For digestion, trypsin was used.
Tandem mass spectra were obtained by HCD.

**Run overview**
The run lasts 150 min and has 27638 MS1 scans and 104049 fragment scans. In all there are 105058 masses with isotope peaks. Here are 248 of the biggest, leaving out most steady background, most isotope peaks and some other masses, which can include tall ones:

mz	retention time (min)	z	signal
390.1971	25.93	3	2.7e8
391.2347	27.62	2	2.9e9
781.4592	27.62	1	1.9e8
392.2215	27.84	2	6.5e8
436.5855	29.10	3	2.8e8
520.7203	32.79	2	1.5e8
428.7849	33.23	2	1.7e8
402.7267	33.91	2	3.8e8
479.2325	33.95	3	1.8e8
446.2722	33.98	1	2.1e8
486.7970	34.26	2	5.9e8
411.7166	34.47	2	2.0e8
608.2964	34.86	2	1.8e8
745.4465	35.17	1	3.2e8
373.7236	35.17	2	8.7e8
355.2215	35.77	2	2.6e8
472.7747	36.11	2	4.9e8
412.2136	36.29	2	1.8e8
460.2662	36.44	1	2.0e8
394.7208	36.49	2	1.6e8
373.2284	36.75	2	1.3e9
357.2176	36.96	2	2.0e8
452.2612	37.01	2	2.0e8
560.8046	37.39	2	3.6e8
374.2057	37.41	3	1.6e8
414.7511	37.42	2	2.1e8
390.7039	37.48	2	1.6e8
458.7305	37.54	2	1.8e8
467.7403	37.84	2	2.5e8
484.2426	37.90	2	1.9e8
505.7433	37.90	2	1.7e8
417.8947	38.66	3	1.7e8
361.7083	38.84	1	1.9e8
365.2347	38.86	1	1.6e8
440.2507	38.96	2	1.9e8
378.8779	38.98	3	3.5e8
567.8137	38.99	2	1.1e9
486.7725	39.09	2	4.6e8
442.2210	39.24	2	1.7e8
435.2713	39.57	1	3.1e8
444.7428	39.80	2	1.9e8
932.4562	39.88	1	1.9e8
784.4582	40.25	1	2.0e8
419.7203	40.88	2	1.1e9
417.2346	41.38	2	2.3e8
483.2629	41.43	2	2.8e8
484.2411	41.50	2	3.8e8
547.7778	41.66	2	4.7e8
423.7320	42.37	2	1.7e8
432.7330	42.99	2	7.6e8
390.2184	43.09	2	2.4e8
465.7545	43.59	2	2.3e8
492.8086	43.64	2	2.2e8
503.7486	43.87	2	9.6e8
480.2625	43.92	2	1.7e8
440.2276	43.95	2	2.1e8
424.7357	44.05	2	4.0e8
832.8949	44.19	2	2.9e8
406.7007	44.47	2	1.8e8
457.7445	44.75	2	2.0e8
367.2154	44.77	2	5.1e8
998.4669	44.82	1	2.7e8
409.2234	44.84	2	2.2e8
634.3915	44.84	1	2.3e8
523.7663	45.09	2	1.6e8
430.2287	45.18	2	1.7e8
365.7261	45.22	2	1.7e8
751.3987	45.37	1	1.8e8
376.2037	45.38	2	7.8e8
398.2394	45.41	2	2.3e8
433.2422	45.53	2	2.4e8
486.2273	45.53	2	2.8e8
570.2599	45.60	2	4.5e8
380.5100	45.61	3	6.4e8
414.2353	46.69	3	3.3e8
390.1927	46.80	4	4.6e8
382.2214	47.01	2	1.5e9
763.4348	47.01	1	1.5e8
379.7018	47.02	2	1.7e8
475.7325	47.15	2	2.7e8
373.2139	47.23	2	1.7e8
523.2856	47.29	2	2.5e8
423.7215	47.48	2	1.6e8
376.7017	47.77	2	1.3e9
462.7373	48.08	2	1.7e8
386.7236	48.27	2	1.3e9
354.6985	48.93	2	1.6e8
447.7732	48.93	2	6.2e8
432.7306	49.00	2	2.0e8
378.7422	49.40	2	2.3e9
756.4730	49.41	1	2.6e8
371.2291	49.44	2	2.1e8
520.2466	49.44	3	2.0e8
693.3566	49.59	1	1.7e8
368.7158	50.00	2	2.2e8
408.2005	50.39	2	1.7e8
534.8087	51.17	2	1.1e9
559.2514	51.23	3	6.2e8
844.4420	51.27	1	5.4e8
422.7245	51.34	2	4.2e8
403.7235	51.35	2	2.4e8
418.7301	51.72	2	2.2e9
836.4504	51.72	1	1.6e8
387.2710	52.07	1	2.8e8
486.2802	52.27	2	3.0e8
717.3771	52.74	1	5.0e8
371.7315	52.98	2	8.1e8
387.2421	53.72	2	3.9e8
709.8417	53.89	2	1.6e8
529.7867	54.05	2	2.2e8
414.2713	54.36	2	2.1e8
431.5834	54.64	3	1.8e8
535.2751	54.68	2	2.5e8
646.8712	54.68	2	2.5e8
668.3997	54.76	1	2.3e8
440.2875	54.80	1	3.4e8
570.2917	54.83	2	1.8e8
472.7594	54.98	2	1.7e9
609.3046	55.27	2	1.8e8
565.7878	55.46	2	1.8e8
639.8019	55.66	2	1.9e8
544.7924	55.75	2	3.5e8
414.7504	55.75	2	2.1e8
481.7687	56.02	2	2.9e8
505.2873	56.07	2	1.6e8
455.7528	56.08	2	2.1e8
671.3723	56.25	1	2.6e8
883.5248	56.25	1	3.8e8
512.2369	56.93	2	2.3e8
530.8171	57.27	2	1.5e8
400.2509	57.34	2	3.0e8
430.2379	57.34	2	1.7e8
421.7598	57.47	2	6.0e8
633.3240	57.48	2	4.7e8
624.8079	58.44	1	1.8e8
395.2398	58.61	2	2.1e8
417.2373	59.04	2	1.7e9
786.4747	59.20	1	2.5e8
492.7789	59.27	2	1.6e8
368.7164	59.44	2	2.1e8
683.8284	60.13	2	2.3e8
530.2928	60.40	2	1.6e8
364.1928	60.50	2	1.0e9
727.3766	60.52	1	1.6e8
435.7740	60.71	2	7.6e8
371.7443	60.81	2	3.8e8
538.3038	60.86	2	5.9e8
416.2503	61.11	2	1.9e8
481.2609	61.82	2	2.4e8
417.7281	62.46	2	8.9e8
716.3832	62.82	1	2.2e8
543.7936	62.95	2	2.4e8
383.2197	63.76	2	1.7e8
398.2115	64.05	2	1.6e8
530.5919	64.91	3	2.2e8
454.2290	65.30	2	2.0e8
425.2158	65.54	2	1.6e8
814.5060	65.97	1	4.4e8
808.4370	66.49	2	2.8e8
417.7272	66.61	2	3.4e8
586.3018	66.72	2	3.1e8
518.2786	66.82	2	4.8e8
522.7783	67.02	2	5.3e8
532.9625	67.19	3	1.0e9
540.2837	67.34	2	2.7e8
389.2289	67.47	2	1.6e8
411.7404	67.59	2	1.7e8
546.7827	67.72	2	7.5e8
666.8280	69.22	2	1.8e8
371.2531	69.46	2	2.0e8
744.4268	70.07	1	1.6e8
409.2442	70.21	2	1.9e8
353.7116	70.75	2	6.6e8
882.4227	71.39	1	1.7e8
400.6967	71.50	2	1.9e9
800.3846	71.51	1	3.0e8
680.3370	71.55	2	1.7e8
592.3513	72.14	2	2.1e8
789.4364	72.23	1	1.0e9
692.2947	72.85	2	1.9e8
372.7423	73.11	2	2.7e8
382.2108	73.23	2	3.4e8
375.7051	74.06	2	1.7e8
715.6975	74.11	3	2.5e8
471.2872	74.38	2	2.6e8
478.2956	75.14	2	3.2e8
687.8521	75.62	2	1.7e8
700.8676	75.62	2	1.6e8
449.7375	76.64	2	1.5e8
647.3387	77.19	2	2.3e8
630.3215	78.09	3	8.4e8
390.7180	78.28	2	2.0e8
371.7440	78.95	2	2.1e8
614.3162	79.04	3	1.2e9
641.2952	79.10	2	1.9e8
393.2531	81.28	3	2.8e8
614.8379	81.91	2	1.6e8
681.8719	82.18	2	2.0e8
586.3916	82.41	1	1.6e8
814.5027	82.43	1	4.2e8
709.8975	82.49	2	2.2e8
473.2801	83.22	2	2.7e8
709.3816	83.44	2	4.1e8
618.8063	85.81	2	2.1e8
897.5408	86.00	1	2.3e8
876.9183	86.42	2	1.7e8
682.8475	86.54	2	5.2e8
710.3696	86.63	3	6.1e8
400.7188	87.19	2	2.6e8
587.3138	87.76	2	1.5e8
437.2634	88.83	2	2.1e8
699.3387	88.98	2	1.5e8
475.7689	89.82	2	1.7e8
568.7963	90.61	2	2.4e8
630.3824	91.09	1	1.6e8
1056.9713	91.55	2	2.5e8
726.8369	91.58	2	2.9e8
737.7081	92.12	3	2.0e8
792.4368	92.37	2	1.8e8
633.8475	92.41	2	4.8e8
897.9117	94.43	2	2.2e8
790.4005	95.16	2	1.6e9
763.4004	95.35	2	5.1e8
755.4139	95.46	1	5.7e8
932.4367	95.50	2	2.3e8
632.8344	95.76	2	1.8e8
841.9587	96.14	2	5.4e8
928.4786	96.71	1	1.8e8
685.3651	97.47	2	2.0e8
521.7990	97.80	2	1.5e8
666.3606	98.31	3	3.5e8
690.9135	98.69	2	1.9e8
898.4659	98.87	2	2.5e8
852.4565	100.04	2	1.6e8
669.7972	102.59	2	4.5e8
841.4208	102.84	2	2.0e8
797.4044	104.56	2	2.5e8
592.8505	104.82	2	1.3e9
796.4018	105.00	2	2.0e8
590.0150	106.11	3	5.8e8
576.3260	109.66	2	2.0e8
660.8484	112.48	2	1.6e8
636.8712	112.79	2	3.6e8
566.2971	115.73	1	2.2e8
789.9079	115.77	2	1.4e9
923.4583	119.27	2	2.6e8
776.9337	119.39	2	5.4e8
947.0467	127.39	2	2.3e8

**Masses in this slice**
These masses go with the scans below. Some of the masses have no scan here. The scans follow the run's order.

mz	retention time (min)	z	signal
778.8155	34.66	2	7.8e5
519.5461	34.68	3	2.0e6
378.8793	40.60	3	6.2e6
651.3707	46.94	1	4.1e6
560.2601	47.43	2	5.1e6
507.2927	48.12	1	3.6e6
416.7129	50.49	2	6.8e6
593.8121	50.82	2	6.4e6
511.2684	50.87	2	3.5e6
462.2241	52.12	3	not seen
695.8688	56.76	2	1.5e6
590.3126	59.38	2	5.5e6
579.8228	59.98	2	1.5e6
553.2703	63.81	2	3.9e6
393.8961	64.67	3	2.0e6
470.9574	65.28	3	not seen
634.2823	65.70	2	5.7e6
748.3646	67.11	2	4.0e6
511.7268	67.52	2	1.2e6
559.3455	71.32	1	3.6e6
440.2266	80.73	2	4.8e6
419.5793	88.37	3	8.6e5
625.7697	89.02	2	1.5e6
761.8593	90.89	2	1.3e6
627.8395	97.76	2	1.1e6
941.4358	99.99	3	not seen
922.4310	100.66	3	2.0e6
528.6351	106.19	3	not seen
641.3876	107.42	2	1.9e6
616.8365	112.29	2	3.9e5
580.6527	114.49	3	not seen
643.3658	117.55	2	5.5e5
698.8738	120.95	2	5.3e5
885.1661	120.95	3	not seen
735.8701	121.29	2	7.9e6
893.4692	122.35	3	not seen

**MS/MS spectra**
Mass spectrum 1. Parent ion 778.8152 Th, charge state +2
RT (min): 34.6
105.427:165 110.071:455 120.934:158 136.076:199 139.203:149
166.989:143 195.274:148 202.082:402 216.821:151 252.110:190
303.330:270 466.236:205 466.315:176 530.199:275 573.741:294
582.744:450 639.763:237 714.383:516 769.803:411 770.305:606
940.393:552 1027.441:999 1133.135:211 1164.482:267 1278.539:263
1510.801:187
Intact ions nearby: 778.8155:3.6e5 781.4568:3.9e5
Peptide candidates:
1. DYNHSTDEEYQR, probability 90%
Marked peaks: imm H at 110.071, imm Y at 136.076, y3 at 466.236, b4 at 530.199, y9-H2O++ at 573.741, y9++ at 582.744, y10++ at 639.763, parent-H2O++ at 769.803, parent-NH3++ at 770.305, y7 at 940.393, y8 at 1027.441, y9 at 1164.482, y10 at 1278.539

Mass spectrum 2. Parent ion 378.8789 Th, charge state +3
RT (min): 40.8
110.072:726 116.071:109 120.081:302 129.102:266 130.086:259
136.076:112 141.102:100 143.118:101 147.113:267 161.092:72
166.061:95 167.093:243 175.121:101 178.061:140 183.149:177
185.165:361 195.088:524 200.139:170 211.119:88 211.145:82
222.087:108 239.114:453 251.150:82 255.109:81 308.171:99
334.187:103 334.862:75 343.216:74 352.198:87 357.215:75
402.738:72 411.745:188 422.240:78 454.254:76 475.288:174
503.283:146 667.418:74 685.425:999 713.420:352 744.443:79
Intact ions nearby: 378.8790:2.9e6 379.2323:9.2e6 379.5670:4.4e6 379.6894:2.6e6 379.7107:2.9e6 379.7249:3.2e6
Peptide candidates:
1. NIGHPIIQDK, probability 90%
Marked peaks: imm H at 110.072, y1-H2O at 129.102, y1-NH3 at 130.086, y1 at 147.113, a2 at 200.139, int IGH at 308.171, y6++ at 357.215, y8++ at 454.254, y4 at 503.283, y6 at 713.420

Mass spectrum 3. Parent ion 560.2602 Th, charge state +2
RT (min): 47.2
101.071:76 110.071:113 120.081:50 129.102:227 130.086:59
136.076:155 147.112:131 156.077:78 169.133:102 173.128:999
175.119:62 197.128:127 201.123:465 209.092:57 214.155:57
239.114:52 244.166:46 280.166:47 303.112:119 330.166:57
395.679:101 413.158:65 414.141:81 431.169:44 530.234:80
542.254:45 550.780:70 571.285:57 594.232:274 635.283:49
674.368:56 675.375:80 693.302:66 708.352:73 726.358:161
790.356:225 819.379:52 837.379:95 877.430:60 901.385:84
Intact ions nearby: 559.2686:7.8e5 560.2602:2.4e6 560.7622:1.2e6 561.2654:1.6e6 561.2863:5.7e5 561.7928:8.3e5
Peptide candidates:
1. TVEPVYQM[Oxidation]H, probability 99%
Marked peaks: imm Q at 101.071, imm H at 110.071, imm Y at 136.076, y1 at 156.077, int PV-CO at 169.133, a2 at 173.128, int PV at 197.128, b2 at 201.123, y2-CH4SO at 239.114, y2 at 303.112, b3 at 330.166, y6++ at 395.679, y3-H2O at 413.158, y3-NH3 at 414.141, y3 at 431.169, y4-CH4SO at 530.234, y4 at 594.232, int PVYQM[Oxidation] at 635.283, y5 at 693.302, y6-CH4SO at 726.358, y6 at 790.356, y7-H2O at 901.385

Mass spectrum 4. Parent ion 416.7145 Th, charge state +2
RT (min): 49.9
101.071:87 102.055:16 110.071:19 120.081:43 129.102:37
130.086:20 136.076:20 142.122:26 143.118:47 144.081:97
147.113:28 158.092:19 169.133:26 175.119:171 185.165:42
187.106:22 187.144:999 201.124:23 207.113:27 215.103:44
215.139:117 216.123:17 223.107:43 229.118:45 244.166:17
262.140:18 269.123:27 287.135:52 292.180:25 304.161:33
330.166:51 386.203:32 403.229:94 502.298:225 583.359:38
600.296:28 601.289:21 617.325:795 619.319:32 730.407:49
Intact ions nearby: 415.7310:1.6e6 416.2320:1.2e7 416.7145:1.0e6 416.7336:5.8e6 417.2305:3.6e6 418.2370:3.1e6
Peptide candidates: unknown

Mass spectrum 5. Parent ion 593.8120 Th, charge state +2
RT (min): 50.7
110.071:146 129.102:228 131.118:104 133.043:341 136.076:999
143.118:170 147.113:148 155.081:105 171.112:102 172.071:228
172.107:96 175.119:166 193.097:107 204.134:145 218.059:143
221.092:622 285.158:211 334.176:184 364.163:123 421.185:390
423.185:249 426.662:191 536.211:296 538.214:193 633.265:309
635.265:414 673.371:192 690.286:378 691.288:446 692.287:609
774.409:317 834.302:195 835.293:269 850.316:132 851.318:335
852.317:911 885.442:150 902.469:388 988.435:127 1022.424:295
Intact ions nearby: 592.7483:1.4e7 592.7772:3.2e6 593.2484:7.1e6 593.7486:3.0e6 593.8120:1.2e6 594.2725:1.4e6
Peptide candidates:
1. NGIQTGAGVVDR, probability 90%
Marked peaks: b2 at 172.071, y1 at 175.119, b3 at 285.158, y8 at 774.409, y9-NH3 at 885.442, y9 at 902.469

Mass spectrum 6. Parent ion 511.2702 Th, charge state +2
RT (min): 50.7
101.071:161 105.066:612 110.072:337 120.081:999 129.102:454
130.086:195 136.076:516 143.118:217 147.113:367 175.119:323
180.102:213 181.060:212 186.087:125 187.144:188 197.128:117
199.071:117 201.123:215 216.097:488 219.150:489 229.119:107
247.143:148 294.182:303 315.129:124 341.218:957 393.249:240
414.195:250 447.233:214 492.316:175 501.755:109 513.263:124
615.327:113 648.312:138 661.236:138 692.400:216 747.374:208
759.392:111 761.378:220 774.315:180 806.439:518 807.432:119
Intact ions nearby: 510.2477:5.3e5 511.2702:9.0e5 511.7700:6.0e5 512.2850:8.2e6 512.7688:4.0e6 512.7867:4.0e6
Peptide candidates:
1. SQNAEVVFK, probability 99%
Marked peaks: imm Q at 101.071, imm F at 120.081, y1-H2O at 129.102, y1-NH3 at 130.086, y1 at 147.113, b2-NH3 at 199.071, b2 at 216.097, y2 at 294.182, int NAE at 315.129, y3 at 393.249, int NAEV at 414.195, y4 at 492.316, y6 at 692.400, y7 at 806.439

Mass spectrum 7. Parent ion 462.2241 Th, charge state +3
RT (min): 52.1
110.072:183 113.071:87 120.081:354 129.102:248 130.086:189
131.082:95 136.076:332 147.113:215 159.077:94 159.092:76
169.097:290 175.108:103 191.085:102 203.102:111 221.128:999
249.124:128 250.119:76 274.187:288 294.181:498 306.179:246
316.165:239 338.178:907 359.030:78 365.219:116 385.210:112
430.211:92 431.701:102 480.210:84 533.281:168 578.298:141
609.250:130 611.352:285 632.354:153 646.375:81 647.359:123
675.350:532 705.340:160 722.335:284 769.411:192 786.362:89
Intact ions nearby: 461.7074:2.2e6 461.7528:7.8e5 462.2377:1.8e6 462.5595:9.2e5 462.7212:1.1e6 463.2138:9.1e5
Peptide candidates:
1. GTDNEVHVFNPR, probability 90%
Marked peaks: imm H at 110.072, imm F at 120.081, a2 at 131.082, b2 at 159.077, y6++ at 385.210, y4 at 533.281, y5 at 632.354, y6 at 769.411

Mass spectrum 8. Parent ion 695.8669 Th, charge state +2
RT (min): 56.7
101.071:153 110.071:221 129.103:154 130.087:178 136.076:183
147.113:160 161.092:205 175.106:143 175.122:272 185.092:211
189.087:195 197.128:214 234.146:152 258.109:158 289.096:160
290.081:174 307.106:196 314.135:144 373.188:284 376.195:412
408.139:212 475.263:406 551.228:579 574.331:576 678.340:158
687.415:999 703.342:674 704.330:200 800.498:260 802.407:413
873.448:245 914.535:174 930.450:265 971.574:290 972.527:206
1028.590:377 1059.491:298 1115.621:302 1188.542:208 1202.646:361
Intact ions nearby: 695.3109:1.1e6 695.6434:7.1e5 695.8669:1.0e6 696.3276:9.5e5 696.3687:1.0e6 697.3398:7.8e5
Peptide candidates:
1. TSSSGGNIIVVSNR, probability 99%
Marked peaks: a2 at 161.092, y1 at 175.122, b2 at 189.087, b3-H2O at 258.109, y3 at 376.195, y4 at 475.263, y5 at 574.331, y6 at 687.415, b8 at 704.330, y7 at 800.498, y8 at 914.535, y9 at 971.574, y10 at 1028.590, y11 at 1115.621, y12 at 1202.646

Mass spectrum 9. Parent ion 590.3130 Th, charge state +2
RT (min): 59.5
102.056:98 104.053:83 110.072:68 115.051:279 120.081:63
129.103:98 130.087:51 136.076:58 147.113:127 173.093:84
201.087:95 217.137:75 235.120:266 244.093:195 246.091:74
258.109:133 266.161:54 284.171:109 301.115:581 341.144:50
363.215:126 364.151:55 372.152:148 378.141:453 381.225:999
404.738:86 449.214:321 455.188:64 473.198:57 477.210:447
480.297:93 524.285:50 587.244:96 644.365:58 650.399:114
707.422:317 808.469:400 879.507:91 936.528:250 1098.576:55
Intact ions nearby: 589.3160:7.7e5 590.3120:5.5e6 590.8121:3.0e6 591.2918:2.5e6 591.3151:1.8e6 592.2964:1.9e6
Peptide candidates: unidentified

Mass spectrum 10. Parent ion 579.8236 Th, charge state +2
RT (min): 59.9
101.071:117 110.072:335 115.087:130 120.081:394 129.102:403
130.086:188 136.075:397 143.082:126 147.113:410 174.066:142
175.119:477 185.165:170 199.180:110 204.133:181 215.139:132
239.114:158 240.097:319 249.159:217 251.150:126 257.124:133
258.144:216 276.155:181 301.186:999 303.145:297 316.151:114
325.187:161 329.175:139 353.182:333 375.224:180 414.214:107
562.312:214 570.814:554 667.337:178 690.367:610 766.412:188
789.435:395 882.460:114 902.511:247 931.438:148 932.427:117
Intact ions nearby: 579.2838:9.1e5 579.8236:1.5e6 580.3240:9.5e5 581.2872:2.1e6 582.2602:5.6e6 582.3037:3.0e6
Peptide candidates:
1. QQLVSEVVEK, probability 99%
Marked peaks: a1 at 101.071, y1-H2O at 129.102, y1-NH3 at 130.086, y1 at 147.113, b2-H2O at 239.114, b2-NH3 at 240.097, b2 at 257.124, y2-H2O at 258.144, y2 at 276.155, int VSE at 316.151, b3-NH3 at 353.182, y3 at 375.224, parent-H2O++ at 570.814, b6-H2O at 667.337, y6 at 690.367, b7-H2O at 766.412, y7 at 789.435, y8 at 902.511

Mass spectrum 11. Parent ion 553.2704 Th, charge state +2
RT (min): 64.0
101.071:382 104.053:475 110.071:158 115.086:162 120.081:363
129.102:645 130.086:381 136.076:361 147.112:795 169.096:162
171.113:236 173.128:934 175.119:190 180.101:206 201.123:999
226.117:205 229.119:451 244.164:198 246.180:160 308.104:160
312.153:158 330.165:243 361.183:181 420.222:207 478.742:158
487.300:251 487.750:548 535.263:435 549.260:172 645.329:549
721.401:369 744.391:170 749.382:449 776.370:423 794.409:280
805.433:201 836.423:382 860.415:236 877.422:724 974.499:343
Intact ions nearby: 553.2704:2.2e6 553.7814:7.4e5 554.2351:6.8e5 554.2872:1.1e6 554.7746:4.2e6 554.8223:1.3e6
Peptide candidates:
1. DLTMGQVGER, probability 99%
Marked peaks: imm Q at 101.071, imm M at 104.053, y1 at 175.119, a2 at 201.123, b2 at 229.119, b3-H2O at 312.153, b3 at 330.165, y3 at 361.183, y6 at 645.329, y7 at 776.370, y8 at 877.422

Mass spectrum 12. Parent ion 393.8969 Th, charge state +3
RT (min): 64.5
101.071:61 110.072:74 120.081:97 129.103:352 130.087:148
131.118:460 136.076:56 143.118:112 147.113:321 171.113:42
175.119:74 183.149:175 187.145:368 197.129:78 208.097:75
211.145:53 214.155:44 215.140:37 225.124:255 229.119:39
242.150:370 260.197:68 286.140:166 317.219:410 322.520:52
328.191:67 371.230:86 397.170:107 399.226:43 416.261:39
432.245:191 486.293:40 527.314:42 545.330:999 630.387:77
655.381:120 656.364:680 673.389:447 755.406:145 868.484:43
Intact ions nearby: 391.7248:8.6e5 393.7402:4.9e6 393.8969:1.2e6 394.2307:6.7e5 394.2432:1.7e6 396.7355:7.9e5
Peptide candidates:
1. TIPLSELAHAK, probability 75%
2. something else, probability 25%
Marked peaks: imm H at 110.072, y1-H2O at 129.103, y1-NH3 at 130.087, y1 at 147.113, a2 at 187.145, b2-H2O at 197.129, b2 at 215.140, y9+++ at 322.520, y7 at 755.406, y8 at 868.484

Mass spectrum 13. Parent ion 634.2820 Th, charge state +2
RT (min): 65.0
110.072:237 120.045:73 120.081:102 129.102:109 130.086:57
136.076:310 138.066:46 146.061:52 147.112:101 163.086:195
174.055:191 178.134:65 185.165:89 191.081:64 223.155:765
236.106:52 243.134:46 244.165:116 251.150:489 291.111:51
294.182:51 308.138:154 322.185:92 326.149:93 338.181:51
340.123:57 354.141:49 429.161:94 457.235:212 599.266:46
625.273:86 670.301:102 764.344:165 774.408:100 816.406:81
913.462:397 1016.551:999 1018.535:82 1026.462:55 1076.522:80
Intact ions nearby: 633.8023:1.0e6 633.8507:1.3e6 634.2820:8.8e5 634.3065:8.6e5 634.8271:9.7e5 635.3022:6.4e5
Peptide candidates:
1. QGGNFPDEEFK, probability 90%
Marked peaks: imm F at 120.081, y1-H2O at 129.102, y1-NH3 at 130.086, y1 at 147.112, y2 at 294.182, b4-NH3 at 340.123, parent-H2O++ at 625.273, y6 at 764.344

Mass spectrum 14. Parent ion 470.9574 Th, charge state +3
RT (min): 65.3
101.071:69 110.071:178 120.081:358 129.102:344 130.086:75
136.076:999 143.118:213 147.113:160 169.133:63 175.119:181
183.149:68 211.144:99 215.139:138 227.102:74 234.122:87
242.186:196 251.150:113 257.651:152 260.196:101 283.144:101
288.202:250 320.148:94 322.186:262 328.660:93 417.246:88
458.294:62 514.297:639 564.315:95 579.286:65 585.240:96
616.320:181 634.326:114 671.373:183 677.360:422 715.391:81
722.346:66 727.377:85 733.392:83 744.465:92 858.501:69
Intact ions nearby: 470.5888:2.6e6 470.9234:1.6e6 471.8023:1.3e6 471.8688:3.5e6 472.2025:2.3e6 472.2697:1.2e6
Peptide candidates:
1. GIAVHHGGLLPIVK, probability 60%
2. something else, probability 40%
Marked peaks: imm H at 110.071, y1-H2O at 129.102, y1-NH3 at 130.086, a2 at 143.118, y1 at 147.113

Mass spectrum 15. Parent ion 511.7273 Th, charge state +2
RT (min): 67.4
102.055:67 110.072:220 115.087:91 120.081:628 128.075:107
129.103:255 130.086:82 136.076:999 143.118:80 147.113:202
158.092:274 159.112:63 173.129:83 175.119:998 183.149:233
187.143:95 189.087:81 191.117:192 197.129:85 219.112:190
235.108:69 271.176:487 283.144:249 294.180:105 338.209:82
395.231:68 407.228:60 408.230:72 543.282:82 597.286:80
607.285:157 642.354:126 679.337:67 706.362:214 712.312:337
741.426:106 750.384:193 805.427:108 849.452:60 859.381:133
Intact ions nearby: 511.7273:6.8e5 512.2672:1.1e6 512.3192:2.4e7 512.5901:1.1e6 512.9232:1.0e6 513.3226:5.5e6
Peptide candidates:
1. YFDSDTFK, probability 99%
Marked peaks: imm F at 120.081, y1-H2O at 129.103, y1-NH3 at 130.086, imm Y at 136.076, y1 at 147.113, a2 at 283.144, y2 at 294.180, y3 at 395.231, y5 at 597.286, y6 at 712.312, y7 at 859.381

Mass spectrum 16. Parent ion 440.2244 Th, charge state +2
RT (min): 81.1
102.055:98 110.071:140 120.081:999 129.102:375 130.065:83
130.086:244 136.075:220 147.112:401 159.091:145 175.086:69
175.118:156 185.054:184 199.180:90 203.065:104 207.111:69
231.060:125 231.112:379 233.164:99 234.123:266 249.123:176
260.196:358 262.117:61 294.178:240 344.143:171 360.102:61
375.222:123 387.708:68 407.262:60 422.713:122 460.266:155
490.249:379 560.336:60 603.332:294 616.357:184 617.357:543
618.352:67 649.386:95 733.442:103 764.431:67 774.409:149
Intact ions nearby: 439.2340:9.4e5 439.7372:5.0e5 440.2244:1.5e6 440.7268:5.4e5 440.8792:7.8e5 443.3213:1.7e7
Peptide candidates:
1. DDELIFK, probability 99%
Marked peaks: imm E at 102.055, imm F at 120.081, y1-H2O at 129.102, y1-NH3 at 130.086, y1 at 147.112, a2 at 203.065, b2 at 231.060, y2 at 294.178, b3 at 360.102, y3 at 407.262, y5 at 649.386, y6 at 764.431

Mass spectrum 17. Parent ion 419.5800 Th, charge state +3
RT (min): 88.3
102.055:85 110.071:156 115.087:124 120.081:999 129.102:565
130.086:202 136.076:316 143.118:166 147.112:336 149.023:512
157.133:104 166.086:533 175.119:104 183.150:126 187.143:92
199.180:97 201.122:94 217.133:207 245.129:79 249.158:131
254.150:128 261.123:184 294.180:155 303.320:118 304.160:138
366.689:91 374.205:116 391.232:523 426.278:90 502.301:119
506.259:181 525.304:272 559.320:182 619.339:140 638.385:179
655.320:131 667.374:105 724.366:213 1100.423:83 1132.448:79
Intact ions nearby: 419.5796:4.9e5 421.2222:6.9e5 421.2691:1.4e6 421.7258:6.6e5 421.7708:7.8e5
Peptide candidates:
1. ADKPILLDPFK, probability 99%
Marked peaks: imm F at 120.081, y1-H2O at 129.102, y1-NH3 at 130.086, y1 at 147.112, b5-H2O++ at 254.150, y2 at 294.180, y3-NH3 at 374.205, y3 at 391.232, y4 at 506.259, b5 at 525.304, y5 at 619.339, b6 at 638.385

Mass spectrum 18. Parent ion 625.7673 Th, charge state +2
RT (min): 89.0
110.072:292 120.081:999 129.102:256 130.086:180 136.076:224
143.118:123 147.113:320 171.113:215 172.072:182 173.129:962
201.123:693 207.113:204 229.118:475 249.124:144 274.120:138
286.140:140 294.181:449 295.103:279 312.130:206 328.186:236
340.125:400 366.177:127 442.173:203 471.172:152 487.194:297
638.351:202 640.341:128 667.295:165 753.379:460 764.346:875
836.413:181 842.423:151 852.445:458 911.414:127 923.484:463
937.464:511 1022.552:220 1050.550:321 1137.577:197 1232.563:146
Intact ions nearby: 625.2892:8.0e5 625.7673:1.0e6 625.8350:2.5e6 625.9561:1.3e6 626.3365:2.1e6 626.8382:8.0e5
Compared with scan 13, this peptide measures about 17.03 Da lighter. The peaks in common include that scan's y1, y2 and y6.
Peptide candidates:
1. [Gln->pyro-Glu]-QGGNFPDEEFK, probability 99%
Marked peaks: imm F at 120.081, y1-H2O at 129.102, y1-NH3 at 130.086, y1 at 147.113, y2 at 294.181, a4 at 312.130, b4 at 340.125, int PDEE at 471.172, b5 at 487.194, y5 at 667.295, y6 at 764.346, y7 at 911.414

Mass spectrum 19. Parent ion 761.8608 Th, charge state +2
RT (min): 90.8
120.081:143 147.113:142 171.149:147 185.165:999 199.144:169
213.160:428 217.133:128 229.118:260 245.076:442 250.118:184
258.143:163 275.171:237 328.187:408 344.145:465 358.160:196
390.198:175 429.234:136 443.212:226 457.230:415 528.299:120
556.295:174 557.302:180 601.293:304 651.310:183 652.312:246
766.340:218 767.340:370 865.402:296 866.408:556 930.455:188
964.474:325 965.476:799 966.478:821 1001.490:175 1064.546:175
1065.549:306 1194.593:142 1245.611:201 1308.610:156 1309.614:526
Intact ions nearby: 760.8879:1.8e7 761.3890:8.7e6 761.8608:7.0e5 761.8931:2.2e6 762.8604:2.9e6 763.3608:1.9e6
Peptide candidates:
1. NYPFATIDPEEAR, probability 75%
2. something else, probability 25%
Marked peaks: imm F at 120.081, a2 at 250.118, y5 at 601.293, y8 at 930.455, y9 at 1001.490, y11 at 1245.611

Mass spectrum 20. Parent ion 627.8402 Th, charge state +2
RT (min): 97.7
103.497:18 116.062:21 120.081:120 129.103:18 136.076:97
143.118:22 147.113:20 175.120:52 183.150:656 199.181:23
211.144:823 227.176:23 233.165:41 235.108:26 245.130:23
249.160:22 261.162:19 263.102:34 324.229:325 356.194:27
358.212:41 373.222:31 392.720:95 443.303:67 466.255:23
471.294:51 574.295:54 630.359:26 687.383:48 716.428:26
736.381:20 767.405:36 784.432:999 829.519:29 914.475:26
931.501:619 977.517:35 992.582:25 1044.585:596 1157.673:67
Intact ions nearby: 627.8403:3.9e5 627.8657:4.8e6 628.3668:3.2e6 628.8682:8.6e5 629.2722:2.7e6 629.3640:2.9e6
Peptide candidates:
1. FDYLQNTILK, probability 90%
Marked peaks: imm F at 120.081, y1-H2O at 129.103, imm Y at 136.076, y1 at 147.113, a2 at 235.108, b2 at 263.102, y6 at 716.428, y7 at 829.519, y8 at 992.582

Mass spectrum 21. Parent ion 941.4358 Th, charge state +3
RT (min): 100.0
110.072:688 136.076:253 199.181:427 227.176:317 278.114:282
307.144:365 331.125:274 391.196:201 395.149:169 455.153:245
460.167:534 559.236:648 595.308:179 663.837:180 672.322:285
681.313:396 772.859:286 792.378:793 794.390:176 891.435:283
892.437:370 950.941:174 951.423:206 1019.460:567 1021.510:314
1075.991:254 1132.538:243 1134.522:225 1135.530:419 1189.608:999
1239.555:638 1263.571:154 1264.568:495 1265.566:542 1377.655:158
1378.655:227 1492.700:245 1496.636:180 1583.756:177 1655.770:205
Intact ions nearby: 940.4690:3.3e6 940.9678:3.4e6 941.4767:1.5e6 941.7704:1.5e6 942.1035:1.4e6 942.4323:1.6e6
Peptide candidates:
1. [Acetyl]-SSQDVLIHSDDPC[Carbamidomethyl]HPANLIC[Carbamidomethyl]TLC[Carbamidomethyl]K, probability 90%
Marked peaks: imm H at 110.072, int LI-CO at 199.181, int LI at 227.176, y2 at 307.144, int SQD at 331.125, int PC[Carbamidomethyl]H at 395.149, int HSDD at 455.153, b4 at 460.167, b5 at 559.236, y10++ at 595.308, y11++ at 663.837, b6 at 672.322, y5 at 681.313, y13++ at 792.378, y6 at 794.390, y17++ at 1019.460, y8 at 1021.510, y18++ at 1075.991, y19++ at 1132.538, y10 at 1189.608, b11 at 1239.555, b13 at 1496.636, y13 at 1583.756

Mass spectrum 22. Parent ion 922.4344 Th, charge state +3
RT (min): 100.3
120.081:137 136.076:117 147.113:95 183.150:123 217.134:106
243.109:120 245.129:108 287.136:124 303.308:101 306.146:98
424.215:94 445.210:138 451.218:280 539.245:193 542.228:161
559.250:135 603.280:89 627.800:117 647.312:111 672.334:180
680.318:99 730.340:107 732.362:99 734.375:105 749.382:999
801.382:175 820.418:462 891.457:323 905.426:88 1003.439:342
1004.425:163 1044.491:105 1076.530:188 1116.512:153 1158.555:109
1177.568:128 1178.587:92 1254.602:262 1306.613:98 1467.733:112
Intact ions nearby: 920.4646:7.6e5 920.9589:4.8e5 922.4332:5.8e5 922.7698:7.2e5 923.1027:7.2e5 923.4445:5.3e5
Peptide candidates:
1. PFAENLESDINQTETGQAAPIDNYK, probability 99%
Marked peaks: imm F at 120.081, imm Y at 136.076, y1 at 147.113, a2 at 217.134, int NQ at 243.109, b2 at 245.129, int TGQ at 287.136, y3 at 424.215, b4 at 445.210, y4 at 539.245, b5-NH3 at 542.228, b5 at 559.250, int PIDNY at 603.280, b6 at 672.334, y6-NH3 at 732.362, y6 at 749.382, b7 at 801.382, y7 at 820.418, y8 at 891.457, b9 at 1003.439, y10 at 1076.530, b10 at 1116.512, y11 at 1177.568, y12 at 1306.613

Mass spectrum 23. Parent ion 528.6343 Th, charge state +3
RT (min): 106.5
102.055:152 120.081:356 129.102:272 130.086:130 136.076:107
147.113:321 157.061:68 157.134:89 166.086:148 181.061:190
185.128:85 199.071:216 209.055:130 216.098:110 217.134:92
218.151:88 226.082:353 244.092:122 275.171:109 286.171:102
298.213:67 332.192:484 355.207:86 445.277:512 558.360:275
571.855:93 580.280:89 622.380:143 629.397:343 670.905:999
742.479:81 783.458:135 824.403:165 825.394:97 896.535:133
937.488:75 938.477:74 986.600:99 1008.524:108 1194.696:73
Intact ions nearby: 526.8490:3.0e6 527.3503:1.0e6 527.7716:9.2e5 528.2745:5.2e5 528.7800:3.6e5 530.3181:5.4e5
Peptide candidates:
1. ENPTRPFLAILGGAK, probability 99%
Marked peaks: a1 at 102.055, imm F at 120.081, y1-H2O at 129.102, y1-NH3 at 130.086, y1 at 147.113, int LA-CO at 157.134, int LA at 185.128, a2 at 216.098, y2 at 218.151, b2-H2O at 226.082, b2 at 244.092, y3 at 275.171, int LAI at 298.213, y4 at 332.192, int PTR at 355.207, y5 at 445.277, y6 at 558.360, y11++ at 571.855, b5-H2O at 580.280, y12++ at 622.380, y7 at 629.397, y13++ at 670.905, y8 at 742.479, b7-H2O at 824.403, b7-NH3 at 825.394, b8-H2O at 937.488, b8-NH3 at 938.477, y10 at 986.600, b9-H2O at 1008.524

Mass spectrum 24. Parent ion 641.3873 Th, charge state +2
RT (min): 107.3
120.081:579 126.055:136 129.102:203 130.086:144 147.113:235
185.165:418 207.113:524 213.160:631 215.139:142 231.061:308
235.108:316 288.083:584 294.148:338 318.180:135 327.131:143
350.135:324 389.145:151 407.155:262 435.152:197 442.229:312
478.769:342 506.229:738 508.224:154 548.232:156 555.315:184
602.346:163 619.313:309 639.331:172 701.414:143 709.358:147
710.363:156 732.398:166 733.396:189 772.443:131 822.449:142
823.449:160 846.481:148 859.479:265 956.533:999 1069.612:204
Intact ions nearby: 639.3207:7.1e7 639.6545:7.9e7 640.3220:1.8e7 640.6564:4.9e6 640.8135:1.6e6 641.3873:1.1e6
Peptide candidates:
1. IVLPSAVIWQR, probability 99%
Marked peaks: a2 at 185.165, b2 at 213.160, y8++ at 478.769, y4 at 602.346, y5 at 701.414, y6 at 772.443, y7 at 859.479, y8 at 956.533, y9 at 1069.612

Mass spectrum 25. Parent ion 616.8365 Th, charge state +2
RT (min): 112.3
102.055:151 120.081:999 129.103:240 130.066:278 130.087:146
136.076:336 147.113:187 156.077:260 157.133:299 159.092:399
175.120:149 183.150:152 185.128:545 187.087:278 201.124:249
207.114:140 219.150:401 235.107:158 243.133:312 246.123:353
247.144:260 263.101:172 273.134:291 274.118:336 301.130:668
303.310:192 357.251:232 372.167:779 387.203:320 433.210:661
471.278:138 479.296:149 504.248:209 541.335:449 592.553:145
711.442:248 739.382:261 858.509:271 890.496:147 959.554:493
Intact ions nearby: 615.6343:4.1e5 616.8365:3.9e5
Peptide candidates:
1. SWTFGLPSPLK, probability 99%
Marked peaks: imm F at 120.081, y1-H2O at 129.103, y1-NH3 at 130.087, y1 at 147.113, imm W at 159.092, a2 at 246.123, b2 at 274.118, y3 at 357.251, y9-H2O++ at 471.278, y5 at 541.335, y7 at 711.442, y8 at 858.509, y9 at 959.554

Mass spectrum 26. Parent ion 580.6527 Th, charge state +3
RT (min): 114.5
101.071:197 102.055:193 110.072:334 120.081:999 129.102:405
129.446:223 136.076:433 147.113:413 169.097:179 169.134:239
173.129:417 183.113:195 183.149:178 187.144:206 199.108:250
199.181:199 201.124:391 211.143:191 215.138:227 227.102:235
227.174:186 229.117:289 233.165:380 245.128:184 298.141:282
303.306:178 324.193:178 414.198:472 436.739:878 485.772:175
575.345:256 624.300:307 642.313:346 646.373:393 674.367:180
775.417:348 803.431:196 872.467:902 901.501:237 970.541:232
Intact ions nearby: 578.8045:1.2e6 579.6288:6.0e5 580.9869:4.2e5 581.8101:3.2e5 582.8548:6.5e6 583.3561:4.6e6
Peptide candidates:
1. EVIANDLLPEAVESIK, probability 90%
Marked peaks: a1 at 102.055, y1-H2O at 129.102, y1 at 147.113, a2 at 201.124, b2 at 229.117, int PEA at 298.141, b3-H2O at 324.193, int IAND at 414.198, y8++ at 436.739, y5 at 575.345, b6-H2O at 624.300, b6 at 642.313, y6 at 646.373, y7 at 775.417, y8 at 872.467

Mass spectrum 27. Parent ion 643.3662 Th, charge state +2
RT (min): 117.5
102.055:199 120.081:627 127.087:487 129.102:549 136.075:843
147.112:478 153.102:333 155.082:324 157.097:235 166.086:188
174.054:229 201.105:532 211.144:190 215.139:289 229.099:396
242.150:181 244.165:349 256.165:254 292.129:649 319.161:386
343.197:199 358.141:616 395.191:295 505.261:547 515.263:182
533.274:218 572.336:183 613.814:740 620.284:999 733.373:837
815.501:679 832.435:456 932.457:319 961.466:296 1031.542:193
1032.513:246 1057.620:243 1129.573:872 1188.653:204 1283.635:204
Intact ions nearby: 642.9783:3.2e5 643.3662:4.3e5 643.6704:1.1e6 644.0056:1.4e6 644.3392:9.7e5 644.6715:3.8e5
Peptide candidates:
1. PMELPFIITPK, probability 99%
Marked peaks: imm E at 102.055, imm F at 120.081, y1-H2O at 129.102, y1 at 147.112, a2 at 201.105, b2 at 229.099, y2 at 244.165, b3 at 358.141, y7 at 815.501, y9 at 1057.620, y10 at 1188.653

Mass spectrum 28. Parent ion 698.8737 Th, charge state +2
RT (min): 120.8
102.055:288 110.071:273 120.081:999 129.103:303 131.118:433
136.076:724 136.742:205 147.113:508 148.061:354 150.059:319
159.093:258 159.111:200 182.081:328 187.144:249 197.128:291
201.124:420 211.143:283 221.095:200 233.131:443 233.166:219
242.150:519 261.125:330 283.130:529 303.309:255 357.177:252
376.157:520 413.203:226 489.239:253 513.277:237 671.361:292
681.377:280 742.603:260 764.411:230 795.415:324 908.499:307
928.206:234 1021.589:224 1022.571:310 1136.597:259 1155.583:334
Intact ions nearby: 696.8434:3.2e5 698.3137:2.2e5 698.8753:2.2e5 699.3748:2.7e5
Peptide candidates:
1. M[Oxidation]LDILGDYLSIK, probability 90%
Marked peaks: y1-H2O at 129.103, imm Y at 136.076, y1 at 147.113, b2-CH4SO at 197.128, a2 at 233.131, b2 at 261.125, b3 at 376.157, b4 at 489.239, y7 at 795.415, y8 at 908.499, y9 at 1021.589, y10 at 1136.597

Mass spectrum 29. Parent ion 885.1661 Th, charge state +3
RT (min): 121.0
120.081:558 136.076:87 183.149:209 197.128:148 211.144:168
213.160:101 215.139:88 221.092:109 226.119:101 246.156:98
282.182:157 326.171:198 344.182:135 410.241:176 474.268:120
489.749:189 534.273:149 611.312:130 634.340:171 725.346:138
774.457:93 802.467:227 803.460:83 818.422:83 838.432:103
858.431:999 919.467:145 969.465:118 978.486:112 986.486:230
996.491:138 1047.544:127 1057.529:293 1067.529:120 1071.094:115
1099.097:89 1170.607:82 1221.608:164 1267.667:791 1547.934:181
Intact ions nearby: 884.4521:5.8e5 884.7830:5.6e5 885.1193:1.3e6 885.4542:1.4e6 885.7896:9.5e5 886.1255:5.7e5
Peptide candidates:
1. LTELGPNFYAPVILSHVPSTAIVSK, probability 60%
2. something else, probability 40%
Marked peaks: imm F at 120.081, imm Y at 136.076, b2-H2O at 197.128, b2 at 215.139, b3-H2O at 326.171, b3 at 344.182, y15++ at 774.457, y8 at 802.467, y21++ at 1099.097, y15 at 1547.934

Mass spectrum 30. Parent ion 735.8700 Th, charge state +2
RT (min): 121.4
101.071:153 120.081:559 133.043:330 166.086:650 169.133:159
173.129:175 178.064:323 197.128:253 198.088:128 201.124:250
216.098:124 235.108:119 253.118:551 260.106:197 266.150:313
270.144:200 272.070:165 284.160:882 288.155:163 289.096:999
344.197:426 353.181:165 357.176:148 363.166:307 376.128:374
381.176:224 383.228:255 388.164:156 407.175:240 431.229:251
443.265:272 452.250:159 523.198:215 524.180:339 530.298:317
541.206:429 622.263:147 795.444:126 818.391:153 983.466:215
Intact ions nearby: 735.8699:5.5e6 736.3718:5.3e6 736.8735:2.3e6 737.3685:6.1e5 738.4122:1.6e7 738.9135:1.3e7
Peptide candidates:
1. LSTVSPVFVC[Carbamidomethyl]QSF, probability 99%
Marked peaks: imm Q at 101.071, imm F at 120.081, imm C(cam) at 133.043, y1 at 166.086, int PV-CO at 169.133, a2 at 173.129, int PV at 197.128, int QS-H2O at 198.088, b2 at 201.124, int QS at 216.098, y2-H2O at 235.108, y2 at 253.118, int VC[Carbamidomethyl] at 260.106, int STV-H2O at 270.144, b3-H2O at 284.160, int STV at 288.155, int C[Carbamidomethyl]Q at 289.096, int PVF at 344.197, y3-H2O at 363.166, int C[Carbamidomethyl]QS at 376.128, y3 at 381.176, b4-H2O at 383.228, int VC[Carbamidomethyl]Q at 388.164, int FVC[Carbamidomethyl] at 407.175, int SPVF at 431.229, int PVFV at 443.265, y4-H2O at 523.198, y4-NH3 at 524.180, y4 at 541.206, y5-H2O at 622.263, y8 at 983.466

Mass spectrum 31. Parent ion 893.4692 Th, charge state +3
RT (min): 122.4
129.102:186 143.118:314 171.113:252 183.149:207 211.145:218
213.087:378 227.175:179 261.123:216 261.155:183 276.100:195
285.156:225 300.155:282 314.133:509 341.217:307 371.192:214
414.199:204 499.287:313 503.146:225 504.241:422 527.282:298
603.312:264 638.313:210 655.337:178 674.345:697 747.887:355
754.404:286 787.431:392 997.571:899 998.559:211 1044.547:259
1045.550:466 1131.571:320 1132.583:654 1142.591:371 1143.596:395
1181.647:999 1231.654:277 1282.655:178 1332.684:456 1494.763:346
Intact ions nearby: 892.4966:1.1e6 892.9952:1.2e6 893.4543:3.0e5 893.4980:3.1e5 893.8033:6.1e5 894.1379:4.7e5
Peptide candidates:
1. GLEAVNAVLESTPDTPSPLIAVNENK, probability 99%
Marked peaks: y1-H2O at 129.102, a2 at 143.118, b2 at 171.113, int PL-CO at 183.149, int PL at 211.145, int PD at 213.087, int LI at 227.175, y2 at 261.155, int AVN at 285.156, b3 at 300.155, int TPD at 314.133, b4 at 371.192, int EAVN at 414.199, y9++ at 499.287, y4 at 504.241, y5 at 603.312, b7-NH3 at 638.313, b7 at 655.337, y6 at 674.345, y14++ at 747.887, b8 at 754.404, y7 at 787.431, y9 at 997.571, y11 at 1181.647, y14 at 1494.763

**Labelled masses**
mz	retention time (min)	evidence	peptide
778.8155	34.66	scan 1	DYNHSTDEEYQR
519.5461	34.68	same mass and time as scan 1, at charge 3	DYNHSTDEEYQR
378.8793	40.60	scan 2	NIGHPIIQDK
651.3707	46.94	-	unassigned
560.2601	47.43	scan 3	TVEPVYQM[Oxidation]H
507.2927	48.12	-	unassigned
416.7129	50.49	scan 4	unassigned
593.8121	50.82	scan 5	NGIQTGAGVVDR
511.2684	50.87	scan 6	SQNAEVVFK
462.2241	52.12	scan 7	GTDNEVHVFNPR
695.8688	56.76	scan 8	TSSSGGNIIVVSNR
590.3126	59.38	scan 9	unassigned
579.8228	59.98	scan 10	QQLVSEVVEK
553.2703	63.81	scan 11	DLTMGQVGER
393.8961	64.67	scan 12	TIPLSELAHAK (uncertain)
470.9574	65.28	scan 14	GIAVHHGGLLPIVK (uncertain)
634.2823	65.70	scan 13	QGGNFPDEEFK
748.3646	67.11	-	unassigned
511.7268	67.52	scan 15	YFDSDTFK
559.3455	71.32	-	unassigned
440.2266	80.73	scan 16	DDELIFK
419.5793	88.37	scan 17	ADKPILLDPFK
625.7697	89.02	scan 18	[Gln->pyro-Glu]-QGGNFPDEEFK
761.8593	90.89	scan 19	NYPFATIDPEEAR (uncertain)
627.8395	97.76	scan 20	FDYLQNTILK
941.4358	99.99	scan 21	[Acetyl]-SSQDVLIHSDDPC[Carbamidomethyl]HPANLIC[Carbamidomethyl]TLC[Carbamidomethyl]K
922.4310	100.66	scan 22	PFAENLESDINQTETGQAAPIDNYK
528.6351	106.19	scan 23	ENPTRPFLAILGGAK
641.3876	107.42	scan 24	IVLPSAVIWQR
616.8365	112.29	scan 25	SWTFGLPSPLK
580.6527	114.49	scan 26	EVIANDLLPEAVESIK
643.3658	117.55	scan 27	PMELPFIITPK
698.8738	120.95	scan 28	M[Oxidation]LDILGDYLSIK
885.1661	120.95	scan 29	LTELGPNFYAPVILSHVPSTAIVSK (uncertain)
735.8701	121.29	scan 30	LSTVSPVFVC[Carbamidomethyl]QSF
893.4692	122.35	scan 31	GLEAVNAVLESTPDTPSPLIAVNENK